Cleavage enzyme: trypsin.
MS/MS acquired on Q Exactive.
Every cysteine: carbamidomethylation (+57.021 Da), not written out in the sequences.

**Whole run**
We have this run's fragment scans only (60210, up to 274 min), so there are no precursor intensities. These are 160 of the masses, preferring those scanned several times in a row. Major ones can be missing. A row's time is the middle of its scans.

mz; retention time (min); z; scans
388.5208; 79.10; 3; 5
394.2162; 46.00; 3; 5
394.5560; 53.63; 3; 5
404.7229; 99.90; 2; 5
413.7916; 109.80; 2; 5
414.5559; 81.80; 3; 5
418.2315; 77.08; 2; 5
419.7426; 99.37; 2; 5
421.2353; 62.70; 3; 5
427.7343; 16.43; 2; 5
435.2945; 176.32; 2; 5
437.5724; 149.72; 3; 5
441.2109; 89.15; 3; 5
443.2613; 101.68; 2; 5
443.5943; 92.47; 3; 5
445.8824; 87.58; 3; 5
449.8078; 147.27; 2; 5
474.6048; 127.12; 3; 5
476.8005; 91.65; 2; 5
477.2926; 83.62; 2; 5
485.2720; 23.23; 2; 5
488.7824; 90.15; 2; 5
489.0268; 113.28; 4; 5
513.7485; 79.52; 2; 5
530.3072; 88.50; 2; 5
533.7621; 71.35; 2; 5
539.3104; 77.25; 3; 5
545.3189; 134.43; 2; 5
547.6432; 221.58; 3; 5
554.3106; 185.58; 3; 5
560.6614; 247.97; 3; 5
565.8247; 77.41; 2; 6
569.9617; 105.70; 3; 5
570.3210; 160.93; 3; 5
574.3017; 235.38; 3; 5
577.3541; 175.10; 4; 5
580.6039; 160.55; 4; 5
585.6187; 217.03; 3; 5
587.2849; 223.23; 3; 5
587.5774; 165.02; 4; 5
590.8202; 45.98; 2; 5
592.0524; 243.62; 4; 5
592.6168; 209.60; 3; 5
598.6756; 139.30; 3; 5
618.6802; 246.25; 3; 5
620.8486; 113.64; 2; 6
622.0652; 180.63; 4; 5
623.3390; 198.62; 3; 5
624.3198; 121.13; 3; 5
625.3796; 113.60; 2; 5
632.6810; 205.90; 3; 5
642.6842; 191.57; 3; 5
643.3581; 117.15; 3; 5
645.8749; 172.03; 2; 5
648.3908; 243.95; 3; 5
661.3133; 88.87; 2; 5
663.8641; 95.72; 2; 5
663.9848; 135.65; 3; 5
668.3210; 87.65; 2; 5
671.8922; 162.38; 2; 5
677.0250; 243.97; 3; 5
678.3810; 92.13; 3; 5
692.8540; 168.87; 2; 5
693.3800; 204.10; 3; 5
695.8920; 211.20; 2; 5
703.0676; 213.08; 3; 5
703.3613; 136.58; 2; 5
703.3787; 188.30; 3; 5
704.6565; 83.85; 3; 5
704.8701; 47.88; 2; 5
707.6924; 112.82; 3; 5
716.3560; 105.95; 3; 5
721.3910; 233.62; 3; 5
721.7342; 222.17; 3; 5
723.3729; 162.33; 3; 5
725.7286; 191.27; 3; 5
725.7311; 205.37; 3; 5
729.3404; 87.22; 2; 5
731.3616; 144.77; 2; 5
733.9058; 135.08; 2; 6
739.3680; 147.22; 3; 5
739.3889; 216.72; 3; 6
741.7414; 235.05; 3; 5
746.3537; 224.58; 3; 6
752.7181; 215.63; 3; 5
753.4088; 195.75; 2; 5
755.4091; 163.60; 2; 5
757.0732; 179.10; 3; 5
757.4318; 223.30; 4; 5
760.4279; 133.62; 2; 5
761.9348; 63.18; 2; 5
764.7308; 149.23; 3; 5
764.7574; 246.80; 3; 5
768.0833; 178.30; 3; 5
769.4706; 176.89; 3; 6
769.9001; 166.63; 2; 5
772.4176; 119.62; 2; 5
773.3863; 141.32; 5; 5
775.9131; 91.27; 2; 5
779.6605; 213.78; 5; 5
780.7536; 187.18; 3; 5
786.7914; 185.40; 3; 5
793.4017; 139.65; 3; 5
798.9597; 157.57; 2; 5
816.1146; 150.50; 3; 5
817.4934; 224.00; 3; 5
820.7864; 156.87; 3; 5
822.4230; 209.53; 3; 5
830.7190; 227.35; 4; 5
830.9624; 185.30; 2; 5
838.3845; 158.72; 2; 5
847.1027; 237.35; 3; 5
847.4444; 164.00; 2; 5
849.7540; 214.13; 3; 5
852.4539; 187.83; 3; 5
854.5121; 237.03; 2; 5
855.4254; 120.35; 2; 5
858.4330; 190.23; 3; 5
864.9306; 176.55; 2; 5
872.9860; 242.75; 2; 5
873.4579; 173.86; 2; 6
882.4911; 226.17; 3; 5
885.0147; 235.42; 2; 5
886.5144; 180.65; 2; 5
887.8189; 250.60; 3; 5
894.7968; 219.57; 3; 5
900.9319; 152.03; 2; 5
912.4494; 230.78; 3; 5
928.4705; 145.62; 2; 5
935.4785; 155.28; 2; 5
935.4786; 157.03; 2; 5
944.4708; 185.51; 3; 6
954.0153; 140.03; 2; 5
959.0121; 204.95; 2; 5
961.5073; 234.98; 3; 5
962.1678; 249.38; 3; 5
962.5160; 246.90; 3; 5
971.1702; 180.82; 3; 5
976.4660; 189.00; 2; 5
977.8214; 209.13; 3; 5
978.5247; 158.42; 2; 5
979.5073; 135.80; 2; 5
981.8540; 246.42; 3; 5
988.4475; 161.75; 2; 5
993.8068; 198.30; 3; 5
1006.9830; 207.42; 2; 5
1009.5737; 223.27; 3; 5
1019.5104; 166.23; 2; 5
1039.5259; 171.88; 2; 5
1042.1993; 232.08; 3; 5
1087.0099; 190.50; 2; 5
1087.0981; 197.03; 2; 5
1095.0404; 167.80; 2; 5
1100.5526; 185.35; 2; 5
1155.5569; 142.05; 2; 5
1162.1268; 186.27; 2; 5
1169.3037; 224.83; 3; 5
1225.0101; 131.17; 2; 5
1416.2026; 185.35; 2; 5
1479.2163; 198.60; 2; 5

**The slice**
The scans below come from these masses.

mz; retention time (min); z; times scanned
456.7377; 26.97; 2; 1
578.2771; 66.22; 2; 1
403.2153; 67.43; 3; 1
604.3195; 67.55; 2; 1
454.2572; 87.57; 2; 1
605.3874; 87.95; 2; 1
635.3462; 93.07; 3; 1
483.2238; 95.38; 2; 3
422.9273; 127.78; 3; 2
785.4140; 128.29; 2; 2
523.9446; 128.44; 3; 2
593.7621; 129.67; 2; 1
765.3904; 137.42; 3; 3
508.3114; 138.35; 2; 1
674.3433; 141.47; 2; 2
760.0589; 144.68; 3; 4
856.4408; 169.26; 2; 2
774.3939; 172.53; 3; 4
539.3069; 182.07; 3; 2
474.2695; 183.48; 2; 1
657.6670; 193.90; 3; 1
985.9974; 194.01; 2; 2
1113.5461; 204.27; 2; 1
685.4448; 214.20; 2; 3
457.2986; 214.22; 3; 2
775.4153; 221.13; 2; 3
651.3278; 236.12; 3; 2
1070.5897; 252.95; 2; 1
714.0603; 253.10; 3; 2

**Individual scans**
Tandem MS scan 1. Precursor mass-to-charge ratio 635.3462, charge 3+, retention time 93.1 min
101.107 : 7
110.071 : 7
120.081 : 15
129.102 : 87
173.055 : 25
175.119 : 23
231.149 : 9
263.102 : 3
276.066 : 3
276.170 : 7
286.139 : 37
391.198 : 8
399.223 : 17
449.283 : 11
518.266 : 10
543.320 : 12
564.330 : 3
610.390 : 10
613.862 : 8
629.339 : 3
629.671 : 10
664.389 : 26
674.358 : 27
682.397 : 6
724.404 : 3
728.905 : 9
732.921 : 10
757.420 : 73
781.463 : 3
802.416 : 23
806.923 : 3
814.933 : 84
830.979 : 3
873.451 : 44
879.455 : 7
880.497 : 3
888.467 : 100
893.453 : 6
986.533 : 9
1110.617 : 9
Assigned peaks: 175.119 is y1 +R, 543.320 is y5, 449.283 is y8^2 +VVR, 564.330 is y10^2 +TE, 613.862 is y11^2 +V, 664.389 is y12^2 +T, 728.905 is y13^2 +E, 757.420 is y14^2 +G, 814.933 is y15^2 +D, 888.467 is y16^2 +F, 276.170 is b2 +KF, 391.198 is b3 +D, 682.397 is y6-NH3, 781.463 is y7-NH3, 1110.617 is y10-NH3, 879.455 is y16-H2O^2, 101.107 is a1, 629.339 is precursor-H2O^3, 629.671 is precursor-NH3^3, 173.055 is int(DG), 263.102 is int(FD), 120.081 is F immonium
Putative peptide: KFDGETVTEVVRPSIAR (prob. 0.99)

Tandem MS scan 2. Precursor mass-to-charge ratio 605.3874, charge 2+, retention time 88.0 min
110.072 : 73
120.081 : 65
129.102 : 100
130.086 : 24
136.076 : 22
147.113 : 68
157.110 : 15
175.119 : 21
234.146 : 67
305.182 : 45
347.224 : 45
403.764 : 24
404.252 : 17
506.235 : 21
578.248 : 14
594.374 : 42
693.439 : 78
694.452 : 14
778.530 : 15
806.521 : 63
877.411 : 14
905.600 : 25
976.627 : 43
Assigned peaks: 147.113 is y1 +K, 234.146 is y2 +S, 305.182 is y3 +A, 404.252 is y4 +V, 594.374 is b5, 693.439 is b6 +V, 347.224 is b6^2, 806.521 is b7 +I, 403.764 is b7^2, 905.600 is b8 +V, 976.627 is b9 +A, 129.102 is y1-H2O, 130.086 is y1-NH3, 778.530 is a7
Putative peptide: RLPLNVIVASK (prob. 0.99)

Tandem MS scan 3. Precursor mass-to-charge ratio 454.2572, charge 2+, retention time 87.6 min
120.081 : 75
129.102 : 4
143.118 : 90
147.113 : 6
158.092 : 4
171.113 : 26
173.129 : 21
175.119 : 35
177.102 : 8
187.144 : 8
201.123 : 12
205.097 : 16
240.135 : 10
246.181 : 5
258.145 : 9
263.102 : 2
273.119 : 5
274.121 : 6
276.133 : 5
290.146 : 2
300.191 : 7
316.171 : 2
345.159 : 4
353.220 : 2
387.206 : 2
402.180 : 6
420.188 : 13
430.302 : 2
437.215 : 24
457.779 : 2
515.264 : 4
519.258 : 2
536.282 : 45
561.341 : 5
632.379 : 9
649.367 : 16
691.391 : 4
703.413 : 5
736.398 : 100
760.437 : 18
Assigned peaks: 147.113 is y1 +K, 246.181 is y2 +V, 430.302 is y4 +AL, 561.341 is y5 +M, 632.379 is y6 +A, 703.413 is y7 +A, 760.437 is y8 +G, 205.097 is b2 +FG, 276.133 is b3 +A, 129.102 is y1-H2O, 177.102 is a2, 274.121 is int(AAM), 316.171 is int(MAL), 345.159 is int(AAMA), 387.206 is int(AMAL), 120.081 is F immonium
Putative peptide: FGAAMALVK (prob. 0.99)

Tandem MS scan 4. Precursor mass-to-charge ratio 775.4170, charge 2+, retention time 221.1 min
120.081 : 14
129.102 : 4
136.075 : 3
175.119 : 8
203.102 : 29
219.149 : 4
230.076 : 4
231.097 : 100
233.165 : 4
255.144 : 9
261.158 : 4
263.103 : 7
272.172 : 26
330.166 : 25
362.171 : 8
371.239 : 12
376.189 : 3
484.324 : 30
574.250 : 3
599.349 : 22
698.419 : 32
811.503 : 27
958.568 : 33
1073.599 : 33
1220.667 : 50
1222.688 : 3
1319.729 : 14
Assigned peaks: 175.119 is y1 +R, 272.172 is y2 +P, 371.239 is y3 +V, 484.324 is y4 +I, 599.349 is y5 +D, 698.419 is y6 +V, 811.503 is y7 +L, 958.568 is y8 +F, 1073.599 is y9 +D, 1220.667 is y10 +F, 1319.729 is y11 +V, 231.097 is b2 +TE, 330.166 is b3 +V, 255.144 is y2-NH3, 574.250 is b5-H2O, 203.102 is a2, 233.165 is int(FL-CO), 261.158 is int(FL), 263.103 is int(FD), 362.171 is int(VFD), 376.189 is int(EVF), 120.081 is F immonium
Putative peptide: TEVFDFLVDIVPR (prob. 0.99)

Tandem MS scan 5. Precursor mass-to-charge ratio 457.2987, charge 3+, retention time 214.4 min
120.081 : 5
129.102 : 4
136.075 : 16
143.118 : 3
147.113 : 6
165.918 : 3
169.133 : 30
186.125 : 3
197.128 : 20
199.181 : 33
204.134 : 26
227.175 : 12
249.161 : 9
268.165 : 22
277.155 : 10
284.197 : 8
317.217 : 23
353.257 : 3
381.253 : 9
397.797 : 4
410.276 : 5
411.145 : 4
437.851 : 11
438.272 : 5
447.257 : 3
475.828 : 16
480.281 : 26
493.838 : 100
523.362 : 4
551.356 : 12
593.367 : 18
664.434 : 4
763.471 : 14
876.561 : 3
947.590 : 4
Assigned peaks: 147.113 is y1 +K, 204.134 is y2 +G, 317.217 is y3 +L, 480.281 is y4 +Y, 593.367 is y5 +L, 763.471 is y7 +GL, 876.561 is y8 +L, 947.590 is y9 +A, 227.175 is b2 +LL, 664.434 is b7, 129.102 is y1-H2O, 186.125 is y2-H2O, 199.181 is a2, 268.165 is int(PVA), 284.197 is int(VAL), 381.253 is int(LPVA), 438.272 is int(PVALG), 447.257 is int(GLLY), 551.356 is int(PVALGL), 136.075 is Y immonium
Putative peptide: LLPVALGLLYLGK (prob. 0.99)

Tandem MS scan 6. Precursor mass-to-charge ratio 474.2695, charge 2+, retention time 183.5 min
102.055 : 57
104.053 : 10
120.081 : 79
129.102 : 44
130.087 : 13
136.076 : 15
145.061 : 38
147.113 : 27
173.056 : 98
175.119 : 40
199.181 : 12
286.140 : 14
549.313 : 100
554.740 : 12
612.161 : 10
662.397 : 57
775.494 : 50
Assigned peaks: 147.113 is y1 +K, 549.313 is y4 +RM(+15.99)V, 662.397 is y5 +L, 775.494 is y6 +L, 173.056 is b2 +DG, 286.140 is b3 +L, 129.102 is y1-H2O, 130.087 is y1-NH3, 145.061 is a2, 104.053 is M immonium
Putative peptide: DGLLRM(+15.99)VK (prob. 0.70)

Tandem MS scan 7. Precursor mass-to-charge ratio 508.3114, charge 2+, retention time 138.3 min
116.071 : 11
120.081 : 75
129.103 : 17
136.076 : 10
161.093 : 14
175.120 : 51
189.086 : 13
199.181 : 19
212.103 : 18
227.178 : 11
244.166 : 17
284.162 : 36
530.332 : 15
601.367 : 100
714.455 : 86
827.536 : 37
Assigned peaks: 175.120 is y1 +R, 530.332 is y4 +LLE, 601.367 is y5 +A, 714.455 is y6 +I, 827.536 is y7 +I, 189.086 is b2 +ST, 284.162 is b3-H2O, 161.093 is a2, 199.181 is int(II-CO), 227.178 is int(II)
Putative peptide: STIIALLER (prob. 0.99)

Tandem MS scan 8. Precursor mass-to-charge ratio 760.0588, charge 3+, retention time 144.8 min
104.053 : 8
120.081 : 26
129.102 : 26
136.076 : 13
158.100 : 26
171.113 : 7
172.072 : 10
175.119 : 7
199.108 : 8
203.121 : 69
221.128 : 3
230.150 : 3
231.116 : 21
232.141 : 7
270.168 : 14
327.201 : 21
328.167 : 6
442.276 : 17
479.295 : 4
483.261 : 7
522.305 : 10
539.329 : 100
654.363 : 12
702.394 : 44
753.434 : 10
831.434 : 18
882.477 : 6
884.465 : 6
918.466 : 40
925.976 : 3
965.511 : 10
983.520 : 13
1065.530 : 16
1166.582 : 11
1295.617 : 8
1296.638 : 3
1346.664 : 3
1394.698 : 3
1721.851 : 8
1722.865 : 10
Assigned peaks: 175.119 is y1 +R, 232.141 is y2 +G, 442.276 is y4 +PL, 539.329 is y5 +P, 270.168 is y5^2, 702.394 is y6 +Y, 831.434 is y7 +E, 918.466 is y8 +S, 1065.530 is y9 +F, 1166.582 is y10 +T, 1295.617 is y11 +E, 1394.698 is y12 +V, 1721.851 is y15 +PMV, 231.116 is b2 +MV, 328.167 is b3 +P, 654.363 is b6 +TKP, 884.465 is b8 +MV, 522.305 is y5-NH3, 483.261 is b9-H2O^2, 203.121 is a2, 171.113 is int(LG), 199.108 is int(PT), 230.150 is int(TK), 327.201 is int(PTK), 104.053 is M immonium, 120.081 is F immonium, 136.076 is Y immonium, 1722.865 is y15 M+1
Putative peptide: MVPTKPMVVETFSEYPPLGR (prob. 0.98)

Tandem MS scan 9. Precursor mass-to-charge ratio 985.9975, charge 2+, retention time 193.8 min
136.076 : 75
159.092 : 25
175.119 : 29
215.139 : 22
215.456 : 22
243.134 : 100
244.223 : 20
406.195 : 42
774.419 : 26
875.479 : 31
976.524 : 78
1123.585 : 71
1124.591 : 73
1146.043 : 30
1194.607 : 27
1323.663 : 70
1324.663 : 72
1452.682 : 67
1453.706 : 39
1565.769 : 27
Assigned peaks: 175.119 is y1 +R, 774.419 is y6, 875.479 is y7 +T, 976.524 is y8 +T, 1123.585 is y9 +F, 1194.607 is y10 +A, 1323.663 is y11 +E, 1565.769 is y13 +LE, 243.134 is b2 +LE, 406.195 is b3 +Y, 215.139 is a2, 136.076 is Y immonium, 159.092 is W immonium, 1124.591 is y9 M+1, 1324.663 is y11 M+1
Putative peptide: LEYLEEAFTTSNWIVR (prob. 0.99)

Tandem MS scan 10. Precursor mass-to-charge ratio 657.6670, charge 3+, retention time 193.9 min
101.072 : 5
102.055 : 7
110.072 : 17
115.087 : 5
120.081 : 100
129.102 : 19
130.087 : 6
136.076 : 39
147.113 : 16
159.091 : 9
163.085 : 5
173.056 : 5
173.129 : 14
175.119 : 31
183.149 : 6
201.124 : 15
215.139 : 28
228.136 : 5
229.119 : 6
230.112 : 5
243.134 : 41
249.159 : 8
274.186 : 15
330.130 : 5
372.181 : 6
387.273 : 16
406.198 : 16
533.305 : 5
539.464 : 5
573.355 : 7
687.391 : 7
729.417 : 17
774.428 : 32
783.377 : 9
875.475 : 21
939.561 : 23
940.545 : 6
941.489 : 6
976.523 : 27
The same neutral mass as scan 9, at another charge and at about the same time. Recurring here: that scan's b2, b3, y1, y6, y7 and y8.
Assigned peaks: 175.119 is y1 +R, 274.186 is y2 +V, 387.273 is y3 +I, 573.355 is y4 +W, 687.391 is y5 +N, 774.428 is y6 +S, 875.475 is y7 +T, 976.523 is y8 +T, 243.134 is b2 +LE, 406.198 is b3 +Y, 215.139 is a2, 330.130 is int(EEA), 102.055 is E immonium, 120.081 is F immonium, 136.076 is Y immonium, 159.091 is W immonium
Putative peptide: LEYLEEAFTTSNWIVR (prob. 0.99)

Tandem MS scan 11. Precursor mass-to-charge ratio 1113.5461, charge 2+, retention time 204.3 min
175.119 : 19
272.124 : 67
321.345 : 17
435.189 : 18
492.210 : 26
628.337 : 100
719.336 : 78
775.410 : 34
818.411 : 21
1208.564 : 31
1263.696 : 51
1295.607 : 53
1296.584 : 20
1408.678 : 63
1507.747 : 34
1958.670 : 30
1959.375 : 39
Assigned peaks: 175.119 is y1 +R, 628.337 is y6, 775.410 is y7 +F, 1208.564 is y12, 1295.607 is y13 +S, 1408.678 is y14 +L, 1507.747 is y15 +V, 272.124 is b2 +(+43.01)-DL, 435.189 is b3 +Y, 492.210 is b4 +G, 719.336 is b6 +NI, 818.411 is b7 +V
Putative peptide: (+43.01)-DLYGNIVLSGGSTMFPGIADR (prob. 0.85)

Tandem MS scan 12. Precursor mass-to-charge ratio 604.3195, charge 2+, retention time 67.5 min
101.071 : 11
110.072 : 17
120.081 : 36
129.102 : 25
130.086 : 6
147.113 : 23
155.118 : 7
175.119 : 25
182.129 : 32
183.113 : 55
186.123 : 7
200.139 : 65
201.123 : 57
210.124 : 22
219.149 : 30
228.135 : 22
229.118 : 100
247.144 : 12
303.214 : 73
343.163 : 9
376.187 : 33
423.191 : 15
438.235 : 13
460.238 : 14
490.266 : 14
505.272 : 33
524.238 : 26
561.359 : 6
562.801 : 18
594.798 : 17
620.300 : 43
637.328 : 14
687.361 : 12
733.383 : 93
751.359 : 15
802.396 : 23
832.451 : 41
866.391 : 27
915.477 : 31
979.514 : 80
Assigned peaks: 175.119 is y1 +R, 303.214 is y2 +K, 505.272 is y4 +SD, 620.300 is y5 +D, 733.383 is y6 +L, 832.451 is y7 +V, 979.514 is y8 +F, 490.266 is y8^2, 229.118 is b2 +VE, 376.187 is b3 +F, 201.123 is a2, 219.149 is int(FV-CO), 247.144 is int(FV), 120.081 is F immonium
Putative peptide: VEFVLDSDKR (prob. 0.99)
Likely co-fragmented peptide: QVLDNLTM(+15.99)EK [z=2] - 147.113 is y1, 228.135 is b2, 423.191 is y3, 524.238 is y4, 751.359 is y6, 866.391 is y7

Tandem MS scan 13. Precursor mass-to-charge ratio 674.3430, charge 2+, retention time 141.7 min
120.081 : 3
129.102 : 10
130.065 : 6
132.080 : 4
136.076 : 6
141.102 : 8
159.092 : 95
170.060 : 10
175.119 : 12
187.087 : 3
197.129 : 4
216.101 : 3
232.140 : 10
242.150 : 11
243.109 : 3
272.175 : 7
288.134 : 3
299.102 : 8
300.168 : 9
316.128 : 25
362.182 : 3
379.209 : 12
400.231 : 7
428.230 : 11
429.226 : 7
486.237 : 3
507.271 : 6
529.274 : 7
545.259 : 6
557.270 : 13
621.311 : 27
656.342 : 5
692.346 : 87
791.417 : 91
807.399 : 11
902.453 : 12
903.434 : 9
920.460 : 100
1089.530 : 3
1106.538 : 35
Assigned peaks: 175.119 is y1 +R, 232.140 is y2 +G, 379.209 is y3 +F, 507.271 is y4 +Q, 621.311 is y5 +N, 692.346 is y6 +A, 791.417 is y7 +V, 920.460 is y8 +Q(+0.98), 1106.538 is y9 +W, 242.150 is b3 +AGL, 428.230 is b4 +W, 557.270 is b5 +Q(+0.98), 656.342 is b6 +V, 362.182 is y3-NH3, 903.434 is y8-NH3, 545.259 is y9-NH3^2, 529.274 is a5, 243.109 is int(NQ), 288.134 is int(WQ(+0.98)-CO), 316.128 is int(WQ(+0.98)), 486.237 is int(GLWQ(+0.98)), 120.081 is F immonium, 159.092 is W immonium
Putative peptide: AGLWQ(+0.98)VANQFGR (prob. 0.99)

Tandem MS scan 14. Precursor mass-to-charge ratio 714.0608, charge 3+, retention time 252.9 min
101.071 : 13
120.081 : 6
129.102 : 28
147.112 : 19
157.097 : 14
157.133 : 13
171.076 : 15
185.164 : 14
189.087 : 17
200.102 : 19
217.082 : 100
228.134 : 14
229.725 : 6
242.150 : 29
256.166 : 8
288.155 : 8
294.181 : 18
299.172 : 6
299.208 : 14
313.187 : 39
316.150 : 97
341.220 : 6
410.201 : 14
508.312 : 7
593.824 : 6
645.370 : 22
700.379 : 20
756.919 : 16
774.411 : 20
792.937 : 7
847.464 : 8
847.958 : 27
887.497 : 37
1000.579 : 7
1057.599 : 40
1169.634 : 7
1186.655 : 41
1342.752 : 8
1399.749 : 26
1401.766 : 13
Assigned peaks: 147.112 is y1 +K, 294.181 is y2 +F, 508.312 is y4 +TL, 645.370 is y5 +H, 774.411 is y6 +E, 887.497 is y7 +L, 1000.579 is y8 +I, 1057.599 is y9 +G, 1186.655 is y10 +E, 593.824 is y10^2, 1399.749 is y13 +GGV, 700.379 is y13^2, 756.919 is y14^2 +L, 217.082 is b2 +TD, 316.150 is b3 +V, 129.102 is y1-H2O, 847.464 is y16-H2O^2, 847.958 is y16-NH3^2, 189.087 is a2, 288.155 is a3, 157.097 is int(GV), 200.102 is int(QA), 228.134 is int(LGG), 242.150 is int(IQ), 299.172 is int(ALGG), 313.187 is int(IQA), 341.220 is int(VIQ), 101.071 is Q immonium, 120.081 is F immonium
Putative peptide: TDVIQALGGVEGILEHTLFK (prob. 0.99)

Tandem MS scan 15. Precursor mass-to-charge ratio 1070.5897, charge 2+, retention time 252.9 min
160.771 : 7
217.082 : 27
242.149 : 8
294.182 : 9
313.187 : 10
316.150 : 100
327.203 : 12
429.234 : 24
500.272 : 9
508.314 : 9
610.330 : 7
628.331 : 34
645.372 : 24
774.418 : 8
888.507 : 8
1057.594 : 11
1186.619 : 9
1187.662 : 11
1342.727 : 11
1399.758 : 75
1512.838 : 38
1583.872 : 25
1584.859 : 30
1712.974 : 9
The same neutral mass as scan 14, at another charge and at about the same time. Recurring here: that scan's b2, b3, y2, y4, y5, y6, y9 and y13.
Assigned peaks: 294.182 is y2 +FK, 508.314 is y4 +TL, 645.372 is y5 +H, 774.418 is y6 +E, 1057.594 is y9 +GIL, 1342.727 is y12 +GVE, 1399.758 is y13 +G, 1512.838 is y14 +L, 1583.872 is y15 +A, 217.082 is b2 +TD, 316.150 is b3 +V, 429.234 is b4 +I, 628.331 is b6 +QA, 242.149 is int(IQ), 313.187 is int(IQA), 327.203 is int(LGGV)
Putative peptide: TDVIQALGGVEGILEHTLFK (prob. 0.99)

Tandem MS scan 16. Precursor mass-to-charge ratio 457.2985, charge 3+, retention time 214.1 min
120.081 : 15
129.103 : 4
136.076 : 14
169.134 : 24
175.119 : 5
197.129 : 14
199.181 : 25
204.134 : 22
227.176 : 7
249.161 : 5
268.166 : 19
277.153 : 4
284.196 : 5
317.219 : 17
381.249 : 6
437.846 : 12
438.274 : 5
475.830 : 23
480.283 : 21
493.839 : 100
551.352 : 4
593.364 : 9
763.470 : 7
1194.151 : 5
Same precursor as scan 5 and at about the same time. Shared peaks include scan 5's b2, y2, y3, y4, y5 and y7.
Assigned peaks: 204.134 is y2 +GK, 317.219 is y3 +L, 480.283 is y4 +Y, 593.364 is y5 +L, 763.470 is y7 +GL, 227.176 is b2 +LL, 129.103 is y1-H2O, 199.181 is a2, 268.166 is int(PVA), 284.196 is int(VAL), 381.249 is int(LPVA), 438.274 is int(PVALG), 551.352 is int(PVALGL), 136.076 is Y immonium
Putative peptide: LLPVALGLLYLGK (prob. 0.99)

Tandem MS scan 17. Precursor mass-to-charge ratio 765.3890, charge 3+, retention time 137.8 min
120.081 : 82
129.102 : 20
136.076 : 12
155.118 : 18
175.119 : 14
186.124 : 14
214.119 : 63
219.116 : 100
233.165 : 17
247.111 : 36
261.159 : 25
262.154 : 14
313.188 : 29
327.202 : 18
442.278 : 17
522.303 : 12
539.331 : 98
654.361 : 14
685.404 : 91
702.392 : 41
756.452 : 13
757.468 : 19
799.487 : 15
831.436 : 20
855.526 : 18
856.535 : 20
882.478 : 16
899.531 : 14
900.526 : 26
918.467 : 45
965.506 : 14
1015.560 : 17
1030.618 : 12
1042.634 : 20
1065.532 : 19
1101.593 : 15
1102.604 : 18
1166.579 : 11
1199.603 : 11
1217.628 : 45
Against scan 8, this peptide measures about 15.99 Da heavier. Recurring here: scan 8's y1, y4, y5, y6, y7, y8, y9 and y10. Moved by the same mass: scan 8's b2 to 247.111.
Assigned peaks: 175.119 is y1 +R, 442.278 is y4 +PLG, 539.331 is y5 +P, 702.392 is y6 +Y, 831.436 is y7 +E, 918.467 is y8 +S, 1065.532 is y9 +F, 1166.579 is y10 +T, 247.111 is b2 +M(+15.99)V, 522.303 is y5-NH3, 219.116 is a2, 327.202 is int(PTK), 654.361 is int(PTKPMV), 120.081 is F immonium, 136.076 is Y immonium
Putative peptide: M(+15.99)VPTKPMVVETFSEYPPLGR (prob. 0.80); MVPTKPM(+15.99)VVETFSEYPPLGR (prob. 0.10)
The doubt is over which residue is modified.

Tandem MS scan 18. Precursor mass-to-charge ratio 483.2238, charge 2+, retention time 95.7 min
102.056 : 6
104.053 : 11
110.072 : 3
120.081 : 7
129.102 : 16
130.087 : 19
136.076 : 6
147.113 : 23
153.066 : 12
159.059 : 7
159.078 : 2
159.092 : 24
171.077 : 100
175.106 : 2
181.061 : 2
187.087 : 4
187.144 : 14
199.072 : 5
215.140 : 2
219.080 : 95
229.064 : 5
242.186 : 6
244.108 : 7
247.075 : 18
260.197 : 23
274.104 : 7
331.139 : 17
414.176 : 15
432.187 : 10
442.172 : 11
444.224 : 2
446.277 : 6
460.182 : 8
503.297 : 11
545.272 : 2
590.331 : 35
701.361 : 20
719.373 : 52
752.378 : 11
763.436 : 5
Assigned peaks: 147.113 is y1 +K, 260.197 is y2 +L, 446.277 is y3 +W, 503.297 is y4 +G, 590.331 is y5 +S, 719.373 is y6 +E, 247.075 is b2 +DM, 129.102 is y1-H2O, 130.087 is y1-NH3, 242.186 is y2-H2O, 701.361 is y6-H2O, 229.064 is b2-H2O, 219.080 is a2, 244.108 is int(GW), 274.104 is int(ESG), 331.139 is int(SGW), 444.224 is int(SGWL), 460.182 is int(ESGW), 102.056 is E immonium, 104.053 is M immonium, 159.092 is W immonium
Putative peptide: DMESGWLK (prob. 0.99)

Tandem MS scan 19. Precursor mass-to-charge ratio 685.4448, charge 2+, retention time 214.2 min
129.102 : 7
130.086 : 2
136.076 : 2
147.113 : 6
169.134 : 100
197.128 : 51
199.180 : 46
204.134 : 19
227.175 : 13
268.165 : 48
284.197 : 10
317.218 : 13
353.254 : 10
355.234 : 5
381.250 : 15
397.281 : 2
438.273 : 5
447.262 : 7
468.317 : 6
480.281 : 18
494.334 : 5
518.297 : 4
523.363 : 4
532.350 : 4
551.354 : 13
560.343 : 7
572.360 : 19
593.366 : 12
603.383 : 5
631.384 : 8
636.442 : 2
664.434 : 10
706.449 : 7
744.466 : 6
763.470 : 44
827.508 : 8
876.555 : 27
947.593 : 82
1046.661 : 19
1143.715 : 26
Same neutral mass as scan 5, in a different charge state and at about the same time. Recurring here: that scan's y1, y2, y3, y4, y5, y7, y8 and y9.
Assigned peaks: 147.113 is y1 +K, 204.134 is y2 +G, 317.218 is y3 +L, 480.281 is y4 +Y, 593.366 is y5 +L, 706.449 is y6 +L, 763.470 is y7 +G, 876.555 is y8 +L, 947.593 is y9 +A, 1046.661 is y10 +V, 1143.715 is y11 +P, 572.360 is y11^2, 227.175 is b2 +LL, 494.334 is b5 +PVA, 664.434 is b7 +LG, 129.102 is y1-H2O, 130.086 is y1-NH3, 199.180 is a2, 636.442 is a7, 169.134 is int(PV-CO), 197.128 is int(PV), 268.165 is int(PVA), 284.197 is int(VAL), 355.234 is int(ALGL), 381.250 is int(LPVA), 397.281 is int(LGLL), 438.273 is int(PVALG), 447.262 is int(GLLY), 551.354 is int(PVALGL), 136.076 is Y immonium
Putative peptide: LLPVALGLLYLGK (prob. 0.99)

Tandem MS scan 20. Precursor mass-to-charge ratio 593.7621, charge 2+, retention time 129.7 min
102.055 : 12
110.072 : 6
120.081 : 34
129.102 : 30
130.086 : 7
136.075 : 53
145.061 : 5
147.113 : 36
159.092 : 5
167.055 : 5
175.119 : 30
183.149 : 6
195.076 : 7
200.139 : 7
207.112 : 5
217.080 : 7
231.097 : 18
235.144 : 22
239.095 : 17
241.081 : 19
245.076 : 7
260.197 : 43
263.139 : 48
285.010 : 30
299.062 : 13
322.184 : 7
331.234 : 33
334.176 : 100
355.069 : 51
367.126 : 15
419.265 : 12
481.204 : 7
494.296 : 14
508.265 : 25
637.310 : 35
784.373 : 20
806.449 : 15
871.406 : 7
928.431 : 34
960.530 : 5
Assigned peaks: 175.119 is y1 +R, 322.184 is y2 +F, 508.265 is y3 +W, 637.310 is y4 +E, 784.373 is y5 +F, 871.406 is y6 +S, 928.431 is y7 +G, 241.081 is b2-H2O, 102.055 is a1, 231.097 is a2, 120.081 is F immonium, 159.092 is W immonium
Putative peptide: EEGSFEWFR (prob. 0.99)

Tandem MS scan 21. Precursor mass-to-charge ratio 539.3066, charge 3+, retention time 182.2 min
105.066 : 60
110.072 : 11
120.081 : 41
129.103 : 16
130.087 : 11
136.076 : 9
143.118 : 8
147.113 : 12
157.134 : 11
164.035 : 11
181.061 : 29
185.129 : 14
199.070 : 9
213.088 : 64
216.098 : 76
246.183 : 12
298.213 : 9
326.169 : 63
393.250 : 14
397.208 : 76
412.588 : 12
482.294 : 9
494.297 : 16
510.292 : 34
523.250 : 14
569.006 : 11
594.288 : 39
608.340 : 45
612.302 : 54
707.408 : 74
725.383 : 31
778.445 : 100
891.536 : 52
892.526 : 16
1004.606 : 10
Assigned peaks: 147.113 is y1 +K, 246.183 is y2 +V, 393.250 is y3 +F, 494.297 is y4 +T, 608.340 is y5 +N, 707.408 is y6 +V, 778.445 is y7 +A, 891.536 is y8 +L, 1004.606 is y9 +I, 510.292 is y14^3, 216.098 is b2 +SQ, 612.302 is b6, 725.383 is b7 +I, 129.103 is y1-H2O, 130.087 is y1-NH3, 199.070 is b2-NH3, 523.250 is b5-H2O, 594.288 is b6-H2O, 157.134 is int(LA-CO), 185.129 is int(LA), 213.088 is int(PD), 298.213 is int(LAI), 326.169 is int(PDL), 397.208 is int(PDLA), 120.081 is F immonium
Putative peptide: SQPDLAILAVNTFVK (prob. 0.99)

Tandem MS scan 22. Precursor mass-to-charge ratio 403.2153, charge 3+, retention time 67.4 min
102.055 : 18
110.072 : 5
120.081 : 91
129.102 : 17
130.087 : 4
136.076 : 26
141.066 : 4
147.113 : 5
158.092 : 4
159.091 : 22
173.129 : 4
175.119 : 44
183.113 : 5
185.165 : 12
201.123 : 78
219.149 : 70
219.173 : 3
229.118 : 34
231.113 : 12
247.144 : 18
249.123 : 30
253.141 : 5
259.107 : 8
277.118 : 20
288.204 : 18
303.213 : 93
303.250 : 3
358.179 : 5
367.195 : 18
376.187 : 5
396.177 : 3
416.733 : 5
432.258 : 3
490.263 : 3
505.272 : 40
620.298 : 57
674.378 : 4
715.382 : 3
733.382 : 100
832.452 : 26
The same neutral mass as scan 12, in a different charge state and at about the same time. The peaks in common include that scan's b3, y1, y2, y4, y5, y6, y7 and y8^2.
Assigned peaks: 175.119 is y1 +R, 303.213 is y2 +K, 505.272 is y4 +SD, 253.141 is y4^2, 620.298 is y5 +D, 733.382 is y6 +L, 367.195 is y6^2, 832.452 is y7 +V, 416.733 is y7^2, 490.263 is y8^2 +F, 229.118 is b2 +VE, 376.187 is b3 +F, 158.092 is y1-NH3, 358.179 is b3-H2O, 201.123 is a2, 219.149 is int(FV-CO), 247.144 is int(FV), 249.123 is int(EF-CO), 259.107 is int(EF-H2O), 277.118 is int(EF), 102.055 is E immonium, 120.081 is F immonium
Putative peptide: VEFVLDSDKR (prob. 0.99)

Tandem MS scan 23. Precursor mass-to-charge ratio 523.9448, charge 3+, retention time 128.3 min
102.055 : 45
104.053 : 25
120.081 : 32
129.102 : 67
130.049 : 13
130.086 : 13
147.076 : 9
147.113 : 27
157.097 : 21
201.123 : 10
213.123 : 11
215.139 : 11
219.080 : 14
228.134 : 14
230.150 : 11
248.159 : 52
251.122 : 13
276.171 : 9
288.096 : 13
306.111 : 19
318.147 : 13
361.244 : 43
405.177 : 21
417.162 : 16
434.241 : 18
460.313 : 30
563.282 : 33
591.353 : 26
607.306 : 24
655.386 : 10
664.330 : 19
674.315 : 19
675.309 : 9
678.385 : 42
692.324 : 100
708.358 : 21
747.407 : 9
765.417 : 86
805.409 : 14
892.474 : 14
Assigned peaks: 147.113 is y1 +K, 248.159 is y2 +T, 361.244 is y3 +L, 460.313 is y4 +V, 591.353 is y5 +M, 678.385 is y6 +S, 765.417 is y7 +S, 276.171 is b2 +KF, 434.241 is b4 +SA, 563.282 is b5 +E, 692.324 is b6 +E, 805.409 is b7 +I, 129.102 is y1-H2O, 130.086 is y1-NH3, 230.150 is y2-H2O, 747.407 is y7-H2O, 674.315 is b6-H2O, 664.330 is a6, 201.123 is int(IS), 215.139 is int(LT), 219.080 is int(SM), 306.111 is int(SSM), 318.147 is int(SMV), 405.177 is int(SSMV), 417.162 is int(SAEE), 102.055 is E immonium, 104.053 is M immonium, 120.081 is F immonium
Putative peptide: KFSAEEISSMVLTK (prob. 0.99)

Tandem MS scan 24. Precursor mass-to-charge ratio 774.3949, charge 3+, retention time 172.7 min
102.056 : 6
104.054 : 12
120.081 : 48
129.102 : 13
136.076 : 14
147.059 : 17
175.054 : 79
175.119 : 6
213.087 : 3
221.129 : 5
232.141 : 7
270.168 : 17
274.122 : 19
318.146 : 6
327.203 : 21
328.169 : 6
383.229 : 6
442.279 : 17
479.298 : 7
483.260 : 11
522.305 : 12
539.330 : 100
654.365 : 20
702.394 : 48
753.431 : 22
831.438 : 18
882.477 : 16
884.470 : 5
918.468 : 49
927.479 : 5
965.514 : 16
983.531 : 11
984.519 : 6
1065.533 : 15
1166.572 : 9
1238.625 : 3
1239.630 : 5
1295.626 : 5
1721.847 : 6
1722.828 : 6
Relative to scan 8, the neutral mass is about 43.01 Da heavier. Shared peaks include that scan's y5, y5^2, y6, y7, y8, y9, y11 and y15. Shifted by that mass: that scan's b2 to 274.122, b8 to 927.479.
Assigned peaks: 175.119 is y1 +R, 232.141 is y2 +G, 442.279 is y4 +PL, 539.330 is y5 +P, 270.168 is y5^2, 702.394 is y6 +Y, 831.438 is y7 +E, 918.468 is y8 +S, 1065.533 is y9 +F, 1295.626 is y11 +ET, 1721.847 is y15, 175.054 is b1 +(+43.01)-M, 274.122 is b2 +V, 927.479 is b8, 522.305 is y5-NH3, 1238.625 is b11-H2O, 147.059 is a1, 327.203 is int(PTK), 328.169 is int(PMV), 654.365 is int(PTKPMV), 102.056 is E immonium, 104.054 is M immonium, 120.081 is F immonium, 136.076 is Y immonium
Putative peptide: (+43.01)-MVPTKPMVVETFSEYPPLGR (prob. 0.90)

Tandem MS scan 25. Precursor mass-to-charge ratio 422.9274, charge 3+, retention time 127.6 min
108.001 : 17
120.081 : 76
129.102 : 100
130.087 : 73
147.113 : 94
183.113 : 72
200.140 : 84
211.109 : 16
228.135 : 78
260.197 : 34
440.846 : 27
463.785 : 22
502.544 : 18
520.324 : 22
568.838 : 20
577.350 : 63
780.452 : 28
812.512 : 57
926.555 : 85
Assigned peaks: 147.113 is y1 +K, 260.197 is y2 +L, 812.512 is y6, 926.555 is y7 +N, 463.785 is y7^2, 520.324 is y8^2 +L, 577.350 is y9^2 +N, 228.135 is b2 +LN, 129.102 is y1-H2O, 130.087 is y1-NH3, 568.838 is y9-NH3^2, 211.109 is b2-NH3, 200.140 is a2
Putative peptide: LNLNWRPILK (prob. 0.99)

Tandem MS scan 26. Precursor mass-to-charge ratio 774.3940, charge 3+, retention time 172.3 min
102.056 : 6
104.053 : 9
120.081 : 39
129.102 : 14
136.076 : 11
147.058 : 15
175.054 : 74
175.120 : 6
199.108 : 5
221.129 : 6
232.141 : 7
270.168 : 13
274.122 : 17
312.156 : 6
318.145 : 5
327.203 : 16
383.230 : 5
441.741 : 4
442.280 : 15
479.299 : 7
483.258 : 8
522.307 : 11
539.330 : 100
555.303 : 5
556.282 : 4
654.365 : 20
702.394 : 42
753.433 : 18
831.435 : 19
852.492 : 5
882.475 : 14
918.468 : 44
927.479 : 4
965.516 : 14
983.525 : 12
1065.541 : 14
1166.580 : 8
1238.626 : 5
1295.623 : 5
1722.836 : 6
The same precursor as scan 24 and at about the same time. Recurring here: scan 24's y4, y5, y5^2, y6, y7, y8, y9 and y11.
Assigned peaks: 175.120 is y1 +R, 232.141 is y2 +G, 442.280 is y4 +PL, 539.330 is y5 +P, 270.168 is y5^2, 702.394 is y6 +Y, 831.435 is y7 +E, 918.468 is y8 +S, 1065.541 is y9 +F, 1166.580 is y10 +T, 1295.623 is y11 +E, 175.054 is b1 +(+43.01)-M, 274.122 is b2 +V, 927.479 is b8, 522.307 is y5-NH3, 1238.626 is b11-H2O, 147.058 is a1, 199.108 is int(PT), 327.203 is int(PTK), 556.282 is int(PMVVE), 654.365 is int(PTKPMV), 102.056 is E immonium, 104.053 is M immonium, 120.081 is F immonium, 136.076 is Y immonium
Putative peptide: (+43.01)-MVPTKPMVVETFSEYPPLGR (prob. 0.90)

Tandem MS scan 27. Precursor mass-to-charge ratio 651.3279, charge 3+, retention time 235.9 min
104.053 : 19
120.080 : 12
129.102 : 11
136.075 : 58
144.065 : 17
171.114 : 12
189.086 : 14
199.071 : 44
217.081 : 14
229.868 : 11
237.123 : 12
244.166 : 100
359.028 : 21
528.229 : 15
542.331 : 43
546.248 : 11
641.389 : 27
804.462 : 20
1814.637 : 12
Assigned peaks: 244.166 is y2 +PK, 542.331 is y5 +ANI, 804.462 is y7 +YV, 217.081 is b2 +DT, 546.248 is b5 +ESL, 129.102 is y1-H2O, 199.071 is b2-H2O, 528.229 is b5-H2O, 189.086 is a2, 171.114 is int(VA), 104.053 is M immonium, 136.075 is Y immonium
Putative peptide: DTESLVAAMETYVANIPK (prob. 0.90)

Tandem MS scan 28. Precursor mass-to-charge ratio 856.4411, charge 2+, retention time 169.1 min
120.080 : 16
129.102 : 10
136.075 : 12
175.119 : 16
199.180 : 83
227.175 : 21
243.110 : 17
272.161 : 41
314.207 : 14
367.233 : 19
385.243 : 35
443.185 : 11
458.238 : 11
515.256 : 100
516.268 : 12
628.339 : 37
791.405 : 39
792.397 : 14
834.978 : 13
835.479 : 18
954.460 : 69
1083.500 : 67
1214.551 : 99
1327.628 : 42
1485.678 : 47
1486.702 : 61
Assigned peaks: 175.119 is y1 +R, 458.238 is y4 +PEG, 515.256 is y5 +G, 628.339 is y6 +I, 791.405 is y7 +Y, 954.460 is y8 +Y, 1083.500 is y9 +E, 1214.551 is y10 +M, 1327.628 is y11 +L, 1485.678 is y13 +SA, 227.175 is b2 +LI, 314.207 is b3 +S, 385.243 is b4 +A, 367.233 is b4-H2O, 199.180 is a2, 272.161 is int(ISA), 136.075 is Y immonium
Putative peptide: LISALMEYYIGPEGR (prob. 0.99)

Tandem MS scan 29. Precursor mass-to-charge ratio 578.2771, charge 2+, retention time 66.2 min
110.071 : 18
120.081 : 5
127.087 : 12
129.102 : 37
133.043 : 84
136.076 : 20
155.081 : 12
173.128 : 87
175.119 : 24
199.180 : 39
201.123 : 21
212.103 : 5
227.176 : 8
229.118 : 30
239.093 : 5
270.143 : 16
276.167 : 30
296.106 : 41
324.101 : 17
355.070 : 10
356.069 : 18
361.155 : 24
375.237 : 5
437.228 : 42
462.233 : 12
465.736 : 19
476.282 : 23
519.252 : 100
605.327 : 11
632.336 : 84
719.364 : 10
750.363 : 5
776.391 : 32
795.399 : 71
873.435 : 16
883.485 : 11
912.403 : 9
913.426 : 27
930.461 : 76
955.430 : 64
Assigned peaks: 175.119 is y1 +R, 276.167 is y2 +T, 462.233 is y4 +GE, 519.252 is y5 +G, 632.336 is y6 +L, 795.399 is y7 +Y, 955.430 is y8 +C, 201.123 is b2 +SL, 361.155 is b3 +C, 173.128 is a2, 296.106 is int(CY-CO), 324.101 is int(CY), 133.043 is C(cam) immonium, 136.076 is Y immonium
Putative peptide: SLCYLGGETR (prob. 0.99)

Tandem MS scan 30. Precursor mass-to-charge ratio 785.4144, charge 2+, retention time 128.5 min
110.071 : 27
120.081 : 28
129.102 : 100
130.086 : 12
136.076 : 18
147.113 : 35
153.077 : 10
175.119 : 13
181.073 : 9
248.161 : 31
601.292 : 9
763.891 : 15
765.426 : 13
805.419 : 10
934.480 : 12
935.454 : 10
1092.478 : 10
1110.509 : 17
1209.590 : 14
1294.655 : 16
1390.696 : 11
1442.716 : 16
The same neutral mass as scan 23, in a different charge state and at about the same time. The peaks in common include scan 23's b7, y1, y2 and y7.
Assigned peaks: 147.113 is y1 +K, 248.161 is y2 +T, 765.426 is y7, 1294.655 is y12, 805.419 is b7, 1110.509 is b10 +SSM, 1209.590 is b11 +V, 129.102 is y1-H2O, 130.086 is y1-NH3, 120.081 is F immonium
Putative peptide: KFSAEEISSMVLTK (prob. 0.90)

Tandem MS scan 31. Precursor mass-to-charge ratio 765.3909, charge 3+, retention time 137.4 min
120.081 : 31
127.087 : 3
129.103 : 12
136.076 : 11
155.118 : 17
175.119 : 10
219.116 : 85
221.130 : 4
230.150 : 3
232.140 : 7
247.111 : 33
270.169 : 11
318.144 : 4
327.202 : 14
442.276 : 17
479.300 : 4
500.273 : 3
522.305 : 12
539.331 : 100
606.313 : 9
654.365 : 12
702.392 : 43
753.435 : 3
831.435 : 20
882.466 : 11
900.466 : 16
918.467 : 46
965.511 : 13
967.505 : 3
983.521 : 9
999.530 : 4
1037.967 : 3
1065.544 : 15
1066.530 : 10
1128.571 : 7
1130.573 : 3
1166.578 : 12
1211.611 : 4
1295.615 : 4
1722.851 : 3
Compared with scan 8, the neutral mass is about 16.00 Da heavier. The peaks in common include scan 8's y5, y5^2, y6, y7, y8, y9, y10 and y11. Moved by the same mass: scan 8's b2 to 247.111, b8 to 900.466.
Assigned peaks: 175.119 is y1 +R, 232.140 is y2 +G, 442.276 is y4 +PL, 539.331 is y5 +P, 270.169 is y5^2, 702.392 is y6 +Y, 831.435 is y7 +E, 918.467 is y8 +S, 1065.544 is y9 +F, 1166.578 is y10 +T, 1295.615 is y11 +E, 247.111 is b2 +M(+15.99)V, 900.466 is b8, 999.530 is b9 +V, 500.273 is b9^2, 1128.571 is b10 +E, 522.305 is y5-NH3, 882.466 is b8-H2O, 1211.611 is b11-H2O, 606.313 is b11-H2O^2, 219.116 is a2, 230.150 is int(TK), 327.202 is int(PTK), 654.365 is int(PTKPMV), 120.081 is F immonium, 136.076 is Y immonium
Putative peptide: M(+15.99)VPTKPMVVETFSEYPPLGR (prob. 0.95)

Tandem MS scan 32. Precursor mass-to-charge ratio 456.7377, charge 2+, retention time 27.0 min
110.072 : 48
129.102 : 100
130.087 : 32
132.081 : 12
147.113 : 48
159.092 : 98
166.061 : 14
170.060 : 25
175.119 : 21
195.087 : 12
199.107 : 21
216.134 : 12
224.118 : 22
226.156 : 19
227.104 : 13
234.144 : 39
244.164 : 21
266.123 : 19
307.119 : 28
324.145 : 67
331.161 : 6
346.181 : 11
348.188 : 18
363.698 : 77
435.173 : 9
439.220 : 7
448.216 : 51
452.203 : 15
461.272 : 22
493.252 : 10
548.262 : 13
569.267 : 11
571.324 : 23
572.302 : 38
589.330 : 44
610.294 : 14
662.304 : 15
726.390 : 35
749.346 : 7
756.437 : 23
Assigned peaks: 147.113 is y1 +K, 234.144 is y2 +S, 348.188 is y3 +N, 461.272 is y4 +L, 589.330 is y5 +Q, 726.390 is y6 +H, 363.698 is y6^2, 324.145 is b2 +WH, 452.203 is b3 +Q, 129.102 is y1-H2O, 130.087 is y1-NH3, 216.134 is y2-H2O, 331.161 is y3-NH3, 571.324 is y5-H2O, 572.302 is y5-NH3, 435.173 is b3-NH3, 548.262 is b4-NH3, 662.304 is b5-NH3, 266.123 is int(HQ), 493.252 is int(HQLN), 110.072 is H immonium, 159.092 is W immonium
Putative peptide: WHQLNSK (prob. 0.99)

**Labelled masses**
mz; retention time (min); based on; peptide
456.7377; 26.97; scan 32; WHQLNSK
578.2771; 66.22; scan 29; SLCYLGGETR
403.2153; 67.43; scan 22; VEFVLDSDKR
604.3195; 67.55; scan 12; VEFVLDSDKR
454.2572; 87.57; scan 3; FGAAMALVK
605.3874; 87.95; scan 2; RLPLNVIVASK
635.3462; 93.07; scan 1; KFDGETVTEVVRPSIAR
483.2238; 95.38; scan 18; DMESGWLK
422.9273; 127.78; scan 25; LNLNWRPILK
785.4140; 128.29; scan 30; KFSAEEISSMVLTK
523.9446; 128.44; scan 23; KFSAEEISSMVLTK
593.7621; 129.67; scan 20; EEGSFEWFR
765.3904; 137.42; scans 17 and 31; M(+15.99)VPTKPMVVETFSEYPPLGR
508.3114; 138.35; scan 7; STIIALLER
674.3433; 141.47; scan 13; AGLWQ(+0.98)VANQFGR
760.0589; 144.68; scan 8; MVPTKPMVVETFSEYPPLGR
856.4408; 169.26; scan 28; LISALMEYYIGPEGR
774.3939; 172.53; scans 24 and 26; (+43.01)-MVPTKPMVVETFSEYPPLGR
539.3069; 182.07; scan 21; SQPDLAILAVNTFVK
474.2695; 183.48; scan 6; DGLLRM(+15.99)VK (uncertain)
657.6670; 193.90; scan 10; LEYLEEAFTTSNWIVR
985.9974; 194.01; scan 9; LEYLEEAFTTSNWIVR
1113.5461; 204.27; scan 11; (+43.01)-DLYGNIVLSGGSTMFPGIADR
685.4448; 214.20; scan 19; LLPVALGLLYLGK
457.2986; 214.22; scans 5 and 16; LLPVALGLLYLGK
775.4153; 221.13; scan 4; TEVFDFLVDIVPR
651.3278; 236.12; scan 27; DTESLVAAMETYVANIPK
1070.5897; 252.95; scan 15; TDVIQALGGVEGILEHTLFK
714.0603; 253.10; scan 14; TDVIQALGGVEGILEHTLFK